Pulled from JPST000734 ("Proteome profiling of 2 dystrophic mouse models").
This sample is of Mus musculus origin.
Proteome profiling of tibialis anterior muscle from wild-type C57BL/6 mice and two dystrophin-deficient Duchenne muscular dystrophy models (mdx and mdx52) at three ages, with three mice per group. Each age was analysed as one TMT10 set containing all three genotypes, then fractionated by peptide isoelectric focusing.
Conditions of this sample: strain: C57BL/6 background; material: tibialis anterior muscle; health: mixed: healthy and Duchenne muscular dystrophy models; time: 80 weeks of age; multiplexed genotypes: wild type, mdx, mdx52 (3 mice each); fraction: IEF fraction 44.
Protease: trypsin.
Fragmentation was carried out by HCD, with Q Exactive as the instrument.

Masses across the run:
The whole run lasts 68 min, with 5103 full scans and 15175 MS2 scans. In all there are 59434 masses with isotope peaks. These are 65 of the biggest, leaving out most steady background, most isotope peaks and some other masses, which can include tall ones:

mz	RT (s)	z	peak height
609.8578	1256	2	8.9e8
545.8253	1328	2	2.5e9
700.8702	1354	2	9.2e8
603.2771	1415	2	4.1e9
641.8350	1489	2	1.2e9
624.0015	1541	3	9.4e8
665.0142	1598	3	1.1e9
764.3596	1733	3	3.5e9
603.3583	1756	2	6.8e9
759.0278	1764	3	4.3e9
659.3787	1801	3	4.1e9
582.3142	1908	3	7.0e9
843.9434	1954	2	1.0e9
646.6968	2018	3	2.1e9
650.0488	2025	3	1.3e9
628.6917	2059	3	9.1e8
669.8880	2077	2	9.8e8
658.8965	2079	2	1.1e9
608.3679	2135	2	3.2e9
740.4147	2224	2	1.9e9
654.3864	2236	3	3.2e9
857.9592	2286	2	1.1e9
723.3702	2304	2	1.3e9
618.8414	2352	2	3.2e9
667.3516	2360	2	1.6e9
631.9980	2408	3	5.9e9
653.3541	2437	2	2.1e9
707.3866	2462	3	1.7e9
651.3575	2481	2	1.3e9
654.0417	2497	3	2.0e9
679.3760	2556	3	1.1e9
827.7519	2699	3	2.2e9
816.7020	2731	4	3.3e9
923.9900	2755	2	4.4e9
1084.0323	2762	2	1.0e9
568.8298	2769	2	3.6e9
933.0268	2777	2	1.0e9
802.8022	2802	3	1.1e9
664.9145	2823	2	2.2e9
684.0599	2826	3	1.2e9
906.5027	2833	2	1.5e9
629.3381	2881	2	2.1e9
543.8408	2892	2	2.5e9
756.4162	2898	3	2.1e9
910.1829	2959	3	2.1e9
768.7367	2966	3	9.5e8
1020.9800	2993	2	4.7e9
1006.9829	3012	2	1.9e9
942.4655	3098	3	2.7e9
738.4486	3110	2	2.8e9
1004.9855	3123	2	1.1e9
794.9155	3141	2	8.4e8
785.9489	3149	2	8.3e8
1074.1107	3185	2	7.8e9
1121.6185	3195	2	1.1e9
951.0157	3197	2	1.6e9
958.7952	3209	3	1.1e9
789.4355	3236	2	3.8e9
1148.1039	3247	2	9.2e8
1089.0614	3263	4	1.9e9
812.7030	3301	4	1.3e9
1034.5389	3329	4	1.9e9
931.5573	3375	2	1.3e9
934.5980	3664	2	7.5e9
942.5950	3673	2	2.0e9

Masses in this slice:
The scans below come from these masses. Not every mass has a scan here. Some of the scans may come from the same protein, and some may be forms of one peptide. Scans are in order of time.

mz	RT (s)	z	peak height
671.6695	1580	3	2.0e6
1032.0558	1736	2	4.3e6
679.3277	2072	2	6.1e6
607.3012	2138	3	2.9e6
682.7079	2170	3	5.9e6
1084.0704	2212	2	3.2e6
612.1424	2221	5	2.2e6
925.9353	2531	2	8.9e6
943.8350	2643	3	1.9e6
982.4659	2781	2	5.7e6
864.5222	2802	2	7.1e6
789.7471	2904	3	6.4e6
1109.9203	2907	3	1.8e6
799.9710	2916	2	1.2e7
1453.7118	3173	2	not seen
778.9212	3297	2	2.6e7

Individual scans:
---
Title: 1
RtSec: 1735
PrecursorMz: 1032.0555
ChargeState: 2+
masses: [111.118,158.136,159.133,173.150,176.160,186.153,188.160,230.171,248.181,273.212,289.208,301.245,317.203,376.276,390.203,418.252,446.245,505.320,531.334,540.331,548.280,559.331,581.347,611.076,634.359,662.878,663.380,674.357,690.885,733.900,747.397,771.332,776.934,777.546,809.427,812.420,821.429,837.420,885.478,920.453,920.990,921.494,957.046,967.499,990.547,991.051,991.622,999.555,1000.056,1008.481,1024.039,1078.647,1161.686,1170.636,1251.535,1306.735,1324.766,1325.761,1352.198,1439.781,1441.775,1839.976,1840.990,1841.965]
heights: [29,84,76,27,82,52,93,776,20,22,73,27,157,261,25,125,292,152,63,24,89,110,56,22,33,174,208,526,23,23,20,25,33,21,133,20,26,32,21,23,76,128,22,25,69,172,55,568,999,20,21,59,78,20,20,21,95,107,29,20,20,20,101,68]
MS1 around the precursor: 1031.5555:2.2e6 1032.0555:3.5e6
Putative IDs: {"(+229.16)-SELDYM(+15.99)SK(+229.16)EEK(+229.16) with an M+1 precursor": 0.99}
Explained peaks: 230.171 [cleaved tag]; 289.208 [a1]; 317.203 [b1]; 376.276 [y1]; 418.252 [a2]; 446.245 [b2]; 505.320 [y2]; 531.334 [a3]; 559.331 [b3]; 634.359 [y3]; 674.357 [b4]; 809.427 [a5]; 837.420 [b5]; 920.453 [b6-CH4SO]; 991.622 [y4]; 999.555 [p-CH4SO^2]; 1000.056 [p-CH4SO^2 iso1]; 1078.647 [y5]; 1161.686 [y6-CH4SO]; 1439.781 [y8-CH4SO]

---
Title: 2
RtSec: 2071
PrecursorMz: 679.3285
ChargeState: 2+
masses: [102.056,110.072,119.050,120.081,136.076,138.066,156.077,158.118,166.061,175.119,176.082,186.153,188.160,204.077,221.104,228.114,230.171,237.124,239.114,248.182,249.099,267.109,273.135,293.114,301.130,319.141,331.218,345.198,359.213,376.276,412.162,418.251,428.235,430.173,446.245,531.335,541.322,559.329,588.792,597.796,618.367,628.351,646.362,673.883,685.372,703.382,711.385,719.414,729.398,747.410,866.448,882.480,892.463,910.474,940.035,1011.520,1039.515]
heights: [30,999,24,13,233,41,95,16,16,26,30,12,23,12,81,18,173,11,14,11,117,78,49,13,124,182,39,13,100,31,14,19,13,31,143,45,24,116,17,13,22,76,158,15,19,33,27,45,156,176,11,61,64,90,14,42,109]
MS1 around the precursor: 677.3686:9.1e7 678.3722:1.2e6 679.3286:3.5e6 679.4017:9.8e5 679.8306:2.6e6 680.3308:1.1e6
Putative IDs: {"(+229.16)-ESLSTYEHY": 0.99}
Explained peaks: 102.056 [imm(E)]; 110.072 [imm(H)]; 136.076 [imm(Y)]; 230.171 [cleaved tag]; 239.114 [EH-CO internal]; 249.099 [EH-H2O internal]; 267.109 [EH internal]; 293.114 [YE internal]; 301.130 [y2-H2O]; 319.141 [y2]; 331.218 [a1]; 359.213 [b1]; 418.251 [a2]; 428.235 [b2-H2O]; 430.173 [y3-H2O]; 446.245 [b2]; 531.335 [a3]; 541.322 [b3-H2O]; 559.329 [b3]; 588.792 [b8^2]; 618.367 [a4]; 628.351 [b4-H2O]; 646.362 [b4]; 719.414 [a5]; 729.398 [b5-H2O]; 747.410 [b5]; 882.480 [a6]; 892.463 [b6-H2O]; 910.474 [b6]; 1011.520 [a7]; 1039.515 [b7]

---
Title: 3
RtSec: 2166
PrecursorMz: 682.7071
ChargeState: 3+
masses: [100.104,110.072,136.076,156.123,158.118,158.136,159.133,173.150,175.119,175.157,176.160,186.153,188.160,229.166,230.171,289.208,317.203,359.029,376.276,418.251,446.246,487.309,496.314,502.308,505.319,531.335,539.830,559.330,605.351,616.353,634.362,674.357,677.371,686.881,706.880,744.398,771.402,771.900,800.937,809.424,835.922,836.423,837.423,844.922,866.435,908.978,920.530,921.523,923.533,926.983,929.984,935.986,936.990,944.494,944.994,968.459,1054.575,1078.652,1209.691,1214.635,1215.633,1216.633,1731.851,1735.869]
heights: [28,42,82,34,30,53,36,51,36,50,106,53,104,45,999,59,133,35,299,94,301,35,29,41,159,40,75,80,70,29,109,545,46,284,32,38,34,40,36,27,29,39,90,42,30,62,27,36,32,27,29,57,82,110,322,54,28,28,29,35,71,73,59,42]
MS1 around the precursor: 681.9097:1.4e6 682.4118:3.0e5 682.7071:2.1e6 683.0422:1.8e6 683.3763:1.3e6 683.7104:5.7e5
Putative IDs: {"(+229.16)-SELDYMSK(+229.16)EEK(+229.16)": 0.99}
Explained peaks: 136.076 [imm(Y)]; 230.171 [cleaved tag]; 289.208 [a1]; 317.203 [b1]; 376.276 [y1]; 418.251 [a2]; 446.246 [b2]; 487.309 [y2-H2O]; 496.314 [y4^2]; 505.319 [y2]; 531.335 [a3]; 539.830 [y5^2]; 559.330 [b3]; 605.351 [y6^2]; 616.353 [y3-H2O]; 634.362 [y3]; 674.357 [b4]; 686.881 [y7^2]; 706.880 [b8^2]; 744.398 [y8^2]; 771.402 [b9^2]; 771.900 [b9^2 iso1]; 800.937 [y9^2]; 809.424 [a5]; 835.922 [b10^2]; 836.423 [b10^2 iso1]; 837.423 [b5]; 968.459 [b6]; 1078.652 [y5]; 1209.691 [y6]

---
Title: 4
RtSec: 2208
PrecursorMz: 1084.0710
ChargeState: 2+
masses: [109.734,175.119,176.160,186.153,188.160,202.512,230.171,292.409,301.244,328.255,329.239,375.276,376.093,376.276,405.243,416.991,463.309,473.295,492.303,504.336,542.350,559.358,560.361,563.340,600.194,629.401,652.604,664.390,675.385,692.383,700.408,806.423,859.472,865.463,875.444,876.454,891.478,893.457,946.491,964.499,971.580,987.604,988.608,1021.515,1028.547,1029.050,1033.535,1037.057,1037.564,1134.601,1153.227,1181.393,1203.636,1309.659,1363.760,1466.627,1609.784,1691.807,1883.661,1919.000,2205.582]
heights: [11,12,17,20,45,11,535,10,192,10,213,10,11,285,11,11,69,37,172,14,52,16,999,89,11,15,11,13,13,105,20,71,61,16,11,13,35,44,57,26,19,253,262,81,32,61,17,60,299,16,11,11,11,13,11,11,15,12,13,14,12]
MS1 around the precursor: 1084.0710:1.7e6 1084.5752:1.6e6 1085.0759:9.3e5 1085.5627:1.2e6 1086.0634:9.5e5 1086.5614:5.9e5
Putative IDs: {"(+229.16)-VYAENSAGLSSPSDPSK(+229.16)": 0.99}
Explained peaks: 230.171 [cleaved tag]; 301.244 [a1]; 329.239 [b1]; 376.276 [y1]; 463.309 [y2]; 492.303 [b2]; 542.350 [y3-H2O]; 560.361 [y3]; 563.340 [b3]; 664.390 [a4]; 675.385 [y4]; 692.383 [b4]; 806.423 [b5]; 859.472 [y6]; 865.463 [a6]; 875.444 [b6-H2O]; 893.457 [b6]; 964.499 [b7]; 1021.515 [b8]; 1033.535 [y8]; 1134.601 [b9]; 1203.636 [y10]

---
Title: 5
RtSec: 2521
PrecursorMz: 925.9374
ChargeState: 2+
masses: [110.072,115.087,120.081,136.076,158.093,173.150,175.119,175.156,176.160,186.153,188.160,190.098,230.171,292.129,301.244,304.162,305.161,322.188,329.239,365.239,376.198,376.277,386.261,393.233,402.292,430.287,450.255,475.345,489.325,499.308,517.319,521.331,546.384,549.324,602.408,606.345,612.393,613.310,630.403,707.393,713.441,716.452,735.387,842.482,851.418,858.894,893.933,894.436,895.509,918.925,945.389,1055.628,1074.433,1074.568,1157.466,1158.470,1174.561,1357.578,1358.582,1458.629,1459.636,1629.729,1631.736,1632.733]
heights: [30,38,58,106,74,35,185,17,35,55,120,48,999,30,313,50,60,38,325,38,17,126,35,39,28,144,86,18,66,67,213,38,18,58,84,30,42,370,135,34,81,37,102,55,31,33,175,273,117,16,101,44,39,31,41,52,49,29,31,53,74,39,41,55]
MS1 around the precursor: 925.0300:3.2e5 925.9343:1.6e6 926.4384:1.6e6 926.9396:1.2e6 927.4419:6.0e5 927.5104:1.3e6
Putative IDs: {"(+229.16)-VTSLM(+15.99)EGC(+57.02)DYQFR": 0.99}
Explained peaks: 120.081 [imm(F)]; 136.076 [imm(Y)]; 158.093 [y1-NH3]; 175.119 [y1]; 230.171 [cleaved tag]; 292.129 [YQ internal]; 301.244 [a1]; 305.161 [y2-NH3]; 322.188 [y2]; 329.239 [b1]; 402.292 [a2]; 430.287 [b2]; 489.325 [a3]; 499.308 [b3-H2O]; 517.319 [b3]; 602.408 [a4]; 612.393 [b4-H2O]; 613.310 [y4]; 630.403 [b4]; 713.441 [b5-CH4SO]; 842.482 [b6-CH4SO]; 893.933 [p-CH4SO^2]; 894.436 [p-CH4SO^2 iso1]; 945.389 [y7]; 1074.433 [y8]; 1157.466 [y9-CH4SO]; 1158.470 [y9-CH4SO iso1]; 1174.561 [b9-CH4SO]; 1357.578 [y11-CH4SO]; 1358.582 [y11-CH4SO iso1]; 1458.629 [y12-CH4SO]; 1459.636 [y12-CH4SO iso1]

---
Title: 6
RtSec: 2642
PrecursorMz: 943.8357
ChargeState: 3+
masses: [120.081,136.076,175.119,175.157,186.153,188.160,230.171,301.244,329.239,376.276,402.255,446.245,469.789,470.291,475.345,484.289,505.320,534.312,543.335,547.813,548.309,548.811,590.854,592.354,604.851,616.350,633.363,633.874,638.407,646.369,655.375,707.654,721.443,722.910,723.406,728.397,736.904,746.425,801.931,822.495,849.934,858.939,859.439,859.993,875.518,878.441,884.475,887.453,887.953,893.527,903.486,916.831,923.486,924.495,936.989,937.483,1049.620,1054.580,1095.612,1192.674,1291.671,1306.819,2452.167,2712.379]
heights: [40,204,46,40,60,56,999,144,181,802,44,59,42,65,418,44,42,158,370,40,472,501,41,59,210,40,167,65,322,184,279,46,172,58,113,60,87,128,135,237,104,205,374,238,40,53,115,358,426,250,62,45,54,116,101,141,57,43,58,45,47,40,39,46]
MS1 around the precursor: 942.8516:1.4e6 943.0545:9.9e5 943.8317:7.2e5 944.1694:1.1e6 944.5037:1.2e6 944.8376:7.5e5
Putative IDs: {"(+229.16)-SEK(+229.16)YEITYEDGVATM(+15.99)YVK(+229.16)": 0.99}
Explained peaks: 136.076 [imm(Y)]; 230.171 [cleaved tag]; 376.276 [y1]; 402.255 [b3^2]; 446.245 [b2]; 475.345 [y2]; 548.309 [b5^2]; 548.811 [b5^2 iso1]; 604.851 [b6^2]; 638.407 [y3]; 646.369 [b7-H2O^2]; 655.375 [b7^2]; 721.443 [y4-CH4SO]; 728.397 [b8-NH3^2]; 736.904 [b8^2]; 822.495 [y5-CH4SO]; 849.934 [b10-H2O^2]; 858.939 [b10^2]; 859.439 [y13-NH3^2]; 878.441 [b11-H2O^2]; 887.453 [b11^2]; 887.953 [b11^2 iso1]; 893.527 [y6-CH4SO]; 936.989 [b12^2]; 937.483 [b12^2 iso1]; 1049.620 [y8-CH4SO]; 1095.612 [b5]

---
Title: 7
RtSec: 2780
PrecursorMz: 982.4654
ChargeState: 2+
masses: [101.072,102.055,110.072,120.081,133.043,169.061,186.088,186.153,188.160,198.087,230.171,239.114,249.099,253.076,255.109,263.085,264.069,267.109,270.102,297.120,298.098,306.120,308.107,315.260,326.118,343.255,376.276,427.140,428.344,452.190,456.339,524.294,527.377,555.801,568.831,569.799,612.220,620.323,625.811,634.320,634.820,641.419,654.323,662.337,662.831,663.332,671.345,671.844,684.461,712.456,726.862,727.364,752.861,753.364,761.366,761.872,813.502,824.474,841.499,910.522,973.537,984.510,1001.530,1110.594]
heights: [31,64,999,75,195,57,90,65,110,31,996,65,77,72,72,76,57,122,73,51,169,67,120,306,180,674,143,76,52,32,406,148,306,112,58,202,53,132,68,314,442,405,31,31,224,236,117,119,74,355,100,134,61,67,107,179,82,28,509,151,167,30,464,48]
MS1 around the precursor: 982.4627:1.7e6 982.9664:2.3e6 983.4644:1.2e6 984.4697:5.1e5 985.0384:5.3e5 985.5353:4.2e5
Putative IDs: {"(+229.16)-LLANAEC(+57.02)HEGQSVC(+57.02)F": 0.99}
Explained peaks: 101.072 [imm(Q)]; 102.055 [imm(E)]; 110.072 [imm(H)]; 120.081 [imm(F)]; 133.043 [imm(C(cam))]; 186.088 [AN internal]; 230.171 [cleaved tag]; 239.114 [HE-CO internal]; 249.099 [HE-H2O internal]; 267.109 [HE internal]; 270.102 [C(+57.02)H-CO internal]; 298.098 [C(+57.02)H internal]; 308.107 [y2-H2O]; 315.260 [a1]; 326.118 [y2]; 343.255 [b1]; 427.140 [EC(+57.02)H internal]; 428.344 [a2]; 452.190 [HEGQ internal]; 456.339 [b2]; 527.377 [b3]; 569.799 [b8^2]; 625.811 [b9-NH3^2]; 634.320 [b9^2]; 634.820 [b9^2 iso1]; 641.419 [b4]; 654.323 [b10-NH3^2]; 662.831 [b10^2]; 663.332 [b10^2 iso1]; 684.461 [a5]; 712.456 [b5]; 726.862 [b11^2]; 727.364 [b11^2 iso1]; 761.366 [b12-H2O^2]; 761.872 [b12-H2O^2 iso1]; 813.502 [a6]; 824.474 [b6-NH3]; 841.499 [b6]; 973.537 [a7]; 984.510 [b7-NH3]; 1001.530 [b7]

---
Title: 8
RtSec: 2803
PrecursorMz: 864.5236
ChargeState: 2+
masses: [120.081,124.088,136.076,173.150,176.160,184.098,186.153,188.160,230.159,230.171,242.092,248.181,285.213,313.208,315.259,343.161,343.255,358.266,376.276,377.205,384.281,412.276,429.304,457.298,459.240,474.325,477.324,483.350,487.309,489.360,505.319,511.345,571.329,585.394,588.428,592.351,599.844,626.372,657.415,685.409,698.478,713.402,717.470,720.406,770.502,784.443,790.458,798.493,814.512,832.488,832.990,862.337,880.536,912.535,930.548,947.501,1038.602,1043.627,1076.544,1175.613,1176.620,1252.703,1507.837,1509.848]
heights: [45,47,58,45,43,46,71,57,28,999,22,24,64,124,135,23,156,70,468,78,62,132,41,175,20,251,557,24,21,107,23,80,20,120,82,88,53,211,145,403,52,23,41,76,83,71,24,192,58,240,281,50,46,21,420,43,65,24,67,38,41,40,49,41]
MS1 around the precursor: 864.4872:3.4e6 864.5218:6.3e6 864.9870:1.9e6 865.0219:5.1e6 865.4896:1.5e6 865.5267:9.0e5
Putative IDs: {"(+229.16)-LNK(+100.02)IPIQDTK(+229.16)": 0.90}
Explained peaks: 230.171 [cleaved tag]; 315.259 [a1]; 343.161 [NK(+100.02) internal]; 343.255 [b1]; 358.266 [y1-H2O]; 376.276 [y1]; 429.304 [a2]; 457.298 [b2]; 477.324 [y2]; 592.351 [y3]; 657.415 [a3]; 685.409 [b3]; 720.406 [y4]; 770.502 [a4]; 798.493 [b4]; 912.535 [y6-H2O]; 930.548 [y6]; 1043.627 [y7]

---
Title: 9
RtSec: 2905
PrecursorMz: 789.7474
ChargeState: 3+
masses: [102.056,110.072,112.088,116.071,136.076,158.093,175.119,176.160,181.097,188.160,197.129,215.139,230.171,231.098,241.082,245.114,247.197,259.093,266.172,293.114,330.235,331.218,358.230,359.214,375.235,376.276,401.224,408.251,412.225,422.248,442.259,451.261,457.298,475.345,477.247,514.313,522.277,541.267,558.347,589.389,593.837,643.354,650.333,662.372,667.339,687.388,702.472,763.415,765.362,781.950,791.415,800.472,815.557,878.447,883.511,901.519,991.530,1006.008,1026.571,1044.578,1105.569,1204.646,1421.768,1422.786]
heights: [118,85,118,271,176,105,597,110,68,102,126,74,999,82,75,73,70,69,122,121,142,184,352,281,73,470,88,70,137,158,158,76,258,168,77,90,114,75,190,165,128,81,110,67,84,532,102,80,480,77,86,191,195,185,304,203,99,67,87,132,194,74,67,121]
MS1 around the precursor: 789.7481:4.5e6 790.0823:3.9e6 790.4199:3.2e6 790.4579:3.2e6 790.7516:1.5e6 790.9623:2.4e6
Putative IDs: {"(+229.16)-QVTEITE(+14.02)IEEEYEISRR": 0.90}
Explained peaks: 102.056 [imm(E)]; 112.088 [imm(R-NH3)]; 136.076 [imm(Y)]; 158.093 [y1-NH3]; 175.119 [y1]; 230.171 [cleaved tag]; 266.172 [y4^2]; 330.235 [a1]; 331.218 [y2]; 358.230 [b1]; 401.224 [y3-NH3]; 412.225 [y6^2]; 457.298 [b2]; 514.313 [y4-NH3]; 541.267 [y8^2]; 558.347 [b3]; 643.354 [y5-NH3]; 687.388 [b4]; 800.472 [b5]; 883.511 [b6-H2O]; 901.519 [b6]; 1026.571 [b7-H2O]; 1044.578 [b7]

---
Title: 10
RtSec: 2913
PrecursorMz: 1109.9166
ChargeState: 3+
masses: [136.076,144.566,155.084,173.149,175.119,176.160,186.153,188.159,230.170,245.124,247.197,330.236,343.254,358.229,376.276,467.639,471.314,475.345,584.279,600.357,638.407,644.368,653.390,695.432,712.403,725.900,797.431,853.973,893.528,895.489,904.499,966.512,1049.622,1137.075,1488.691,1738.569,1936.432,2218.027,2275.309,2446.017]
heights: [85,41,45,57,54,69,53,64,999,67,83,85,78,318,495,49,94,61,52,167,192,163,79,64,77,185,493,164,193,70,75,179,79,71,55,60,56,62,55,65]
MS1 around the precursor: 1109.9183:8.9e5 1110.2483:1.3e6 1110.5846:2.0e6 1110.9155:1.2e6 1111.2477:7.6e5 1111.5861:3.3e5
Compared with scan 6, this peptide measures about 498.24 Da heavier. The peaks in common include scan 6's y1, y2 and y3. Moved by the same mass, divided by the ion's charge: that scan's b5^2 to 797.431 (b9^2 here), b6^2 to 853.973 (b10^2 here), b7^2 to 904.499 (b11^2 here).
Putative IDs: {"(+229.16)-QLENSEK(+229.16)YE(+14.02)ITYEDGVATM(+15.99)YVK(+229.16)": 0.90}
Explained peaks: 136.076 [imm(Y)]; 230.170 [cleaved tag]; 330.236 [a1]; 358.229 [b1]; 376.276 [y1]; 471.314 [b2]; 475.345 [y2]; 600.357 [b3]; 638.407 [y3]; 644.368 [b7^2]; 725.900 [b8^2]; 797.431 [b9^2]; 853.973 [b10^2]; 893.528 [y6-CH4SO]; 895.489 [b11-H2O^2]; 904.499 [b11^2]; 1049.622 [y8-CH4SO]

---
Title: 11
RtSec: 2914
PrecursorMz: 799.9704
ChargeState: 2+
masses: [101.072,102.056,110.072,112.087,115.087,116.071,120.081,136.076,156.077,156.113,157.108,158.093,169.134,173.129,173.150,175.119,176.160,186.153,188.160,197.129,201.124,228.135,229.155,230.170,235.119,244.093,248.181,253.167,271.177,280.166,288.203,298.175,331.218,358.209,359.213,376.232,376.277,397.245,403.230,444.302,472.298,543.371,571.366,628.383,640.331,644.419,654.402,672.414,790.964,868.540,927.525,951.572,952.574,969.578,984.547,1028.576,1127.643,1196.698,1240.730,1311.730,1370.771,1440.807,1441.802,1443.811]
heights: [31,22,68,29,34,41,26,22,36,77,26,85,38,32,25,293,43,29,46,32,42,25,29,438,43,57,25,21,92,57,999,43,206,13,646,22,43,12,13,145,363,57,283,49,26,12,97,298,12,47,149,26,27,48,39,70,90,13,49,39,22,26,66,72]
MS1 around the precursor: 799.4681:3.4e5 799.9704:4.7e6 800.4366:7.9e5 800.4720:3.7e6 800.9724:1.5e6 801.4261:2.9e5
Putative IDs: {"(+229.16)-EIVTPVTVQDLR": 0.99}
Explained peaks: 101.072 [imm(Q)]; 102.056 [imm(E)]; 112.087 [imm(R-NH3)]; 157.108 [y1-H2O]; 158.093 [y1-NH3]; 169.134 [PV-CO internal]; 173.129 [VT-CO internal]; 175.119 [y1]; 197.129 [PV internal]; 201.124 [VT internal]; 228.135 [VQ internal]; 230.170 [cleaved tag]; 244.093 [QD internal]; 271.177 [y2-NH3]; 280.166 [VTP-H2O internal]; 288.203 [y2]; 298.175 [VTP internal]; 331.218 [a1]; 359.213 [b1]; 397.245 [VTPV internal]; 403.230 [y3]; 444.302 [a2]; 472.298 [b2]; 543.371 [a3]; 571.366 [b3]; 640.331 [PVTVQD internal]; 644.419 [a4]; 654.402 [b4-H2O]; 672.414 [b4]; 790.964 [p-H2O^2]; 868.540 [b6]; 927.525 [y8]; 951.572 [b7-H2O]; 952.574 [b7-H2O iso1]; 969.578 [b7]; 1028.576 [y9]; 1127.643 [y10]; 1196.698 [b9]; 1240.730 [y11]; 1311.730 [b10]

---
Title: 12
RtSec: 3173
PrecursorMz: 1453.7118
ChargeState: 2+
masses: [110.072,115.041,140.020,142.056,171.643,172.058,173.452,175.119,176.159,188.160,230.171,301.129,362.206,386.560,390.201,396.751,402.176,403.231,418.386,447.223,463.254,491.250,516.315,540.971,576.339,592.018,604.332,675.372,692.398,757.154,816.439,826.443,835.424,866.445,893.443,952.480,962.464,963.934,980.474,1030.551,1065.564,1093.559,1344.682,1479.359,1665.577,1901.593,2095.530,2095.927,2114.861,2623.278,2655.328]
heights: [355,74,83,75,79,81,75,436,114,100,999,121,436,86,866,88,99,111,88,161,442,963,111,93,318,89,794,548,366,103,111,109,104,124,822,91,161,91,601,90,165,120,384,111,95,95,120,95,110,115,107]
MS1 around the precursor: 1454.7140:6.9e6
Putative IDs: {"(+229.16)-C(+57.02)TLAW(+31.99)SLPQEDGGAEITHYIVER": 0.90}
Explained peaks: 110.072 [imm(H)]; 175.119 [y1]; 230.171 [cleaved tag]; 301.129 [HY internal]; 362.206 [a1]; 390.201 [b1]; 402.176 [THY internal]; 403.231 [y3]; 463.254 [a2]; 491.250 [b2]; 516.315 [y4]; 576.339 [a3]; 604.332 [b3]; 675.372 [b4]; 816.439 [y6]; 893.443 [b5]; 952.480 [a6]; 962.464 [b6-H2O]; 980.474 [b6]; 1065.564 [a7]; 1093.559 [b7]; 1344.682 [y12]

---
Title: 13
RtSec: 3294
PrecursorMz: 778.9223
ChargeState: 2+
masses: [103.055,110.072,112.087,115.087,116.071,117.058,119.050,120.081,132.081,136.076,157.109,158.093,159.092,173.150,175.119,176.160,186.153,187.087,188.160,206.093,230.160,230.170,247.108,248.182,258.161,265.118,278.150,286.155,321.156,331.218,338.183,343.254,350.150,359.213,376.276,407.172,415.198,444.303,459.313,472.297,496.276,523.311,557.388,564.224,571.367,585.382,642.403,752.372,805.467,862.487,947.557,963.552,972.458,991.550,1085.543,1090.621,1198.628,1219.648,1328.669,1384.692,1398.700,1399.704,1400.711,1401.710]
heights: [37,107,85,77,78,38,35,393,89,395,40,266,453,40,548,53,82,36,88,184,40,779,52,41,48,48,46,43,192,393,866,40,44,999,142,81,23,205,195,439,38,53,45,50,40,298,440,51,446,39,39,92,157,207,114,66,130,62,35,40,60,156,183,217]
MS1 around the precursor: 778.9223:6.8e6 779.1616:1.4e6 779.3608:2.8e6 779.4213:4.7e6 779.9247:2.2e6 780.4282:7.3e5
Putative IDs: {"(+229.16)-EILGYWVEYR": 0.99}
Explained peaks: 112.087 [imm(R-NH3)]; 136.076 [imm(Y)]; 157.109 [y1-H2O]; 158.093 [y1-NH3]; 159.092 [imm(W)]; 175.119 [y1]; 230.170 [cleaved tag]; 258.161 [WV-CO internal]; 286.155 [WV internal]; 321.156 [y2-NH3]; 331.218 [a1]; 338.183 [y2]; 350.150 [YW internal]; 359.213 [b1]; 407.172 [GYW internal]; 415.198 [WVE internal]; 444.303 [a2]; 472.297 [b2]; 557.388 [a3]; 585.382 [b3]; 642.403 [b4]; 752.372 [y5]; 805.467 [b5]; 963.552 [a6]; 972.458 [y7]; 991.550 [b6]; 1085.543 [y8]; 1090.621 [b7]; 1198.628 [y9]; 1219.648 [b8]

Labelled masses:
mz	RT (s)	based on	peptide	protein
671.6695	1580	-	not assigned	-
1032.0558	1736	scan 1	(+229.16)-SELDYM(+15.99)SK(+229.16)EEK(+229.16) with an M+1 precursor	Ttn
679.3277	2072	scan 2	(+229.16)-ESLSTYEHY	Ttn
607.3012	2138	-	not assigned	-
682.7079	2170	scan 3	(+229.16)-SELDYMSK(+229.16)EEK(+229.16)	Ttn
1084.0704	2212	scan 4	(+229.16)-VYAENSAGLSSPSDPSK(+229.16)	Ttn
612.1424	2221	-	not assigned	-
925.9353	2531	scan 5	(+229.16)-VTSLM(+15.99)EGC(+57.02)DYQFR	Ttn
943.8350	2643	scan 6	(+229.16)-SEK(+229.16)YEITYEDGVATM(+15.99)YVK(+229.16)	Ttn
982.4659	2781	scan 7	(+229.16)-LLANAEC(+57.02)HEGQSVC(+57.02)F	Ttn
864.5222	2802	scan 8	(+229.16)-LNK(+100.02)IPIQDTK(+229.16)	Ttn
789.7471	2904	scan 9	(+229.16)-QVTEITE(+14.02)IEEEYEISRR	Ttn
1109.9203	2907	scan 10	(+229.16)-QLENSEK(+229.16)YE(+14.02)ITYEDGVATM(+15.99)YVK(+229.16)	Ttn
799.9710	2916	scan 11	(+229.16)-EIVTPVTVQDLR	Ttn
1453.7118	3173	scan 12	(+229.16)-C(+57.02)TLAW(+31.99)SLPQEDGGAEITHYIVER	Ttn
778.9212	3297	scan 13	(+229.16)-EILGYWVEYR	Ttn

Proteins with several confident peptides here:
- Scans 1, 2, 3, 4, 5, 6, 7, 8, 9, 10, 11, 12 and 13: 12 peptides of Titin (Ttn, A2ASS6). These scans cover residues 26343-26352, 29620-29636, 30946-30968, 31091-31103, 31511-31522, 32250-32259, 33397-33418, 33588-33602, 34009-34019, 34029-34045 and 34312-34320 of its 35213 residues.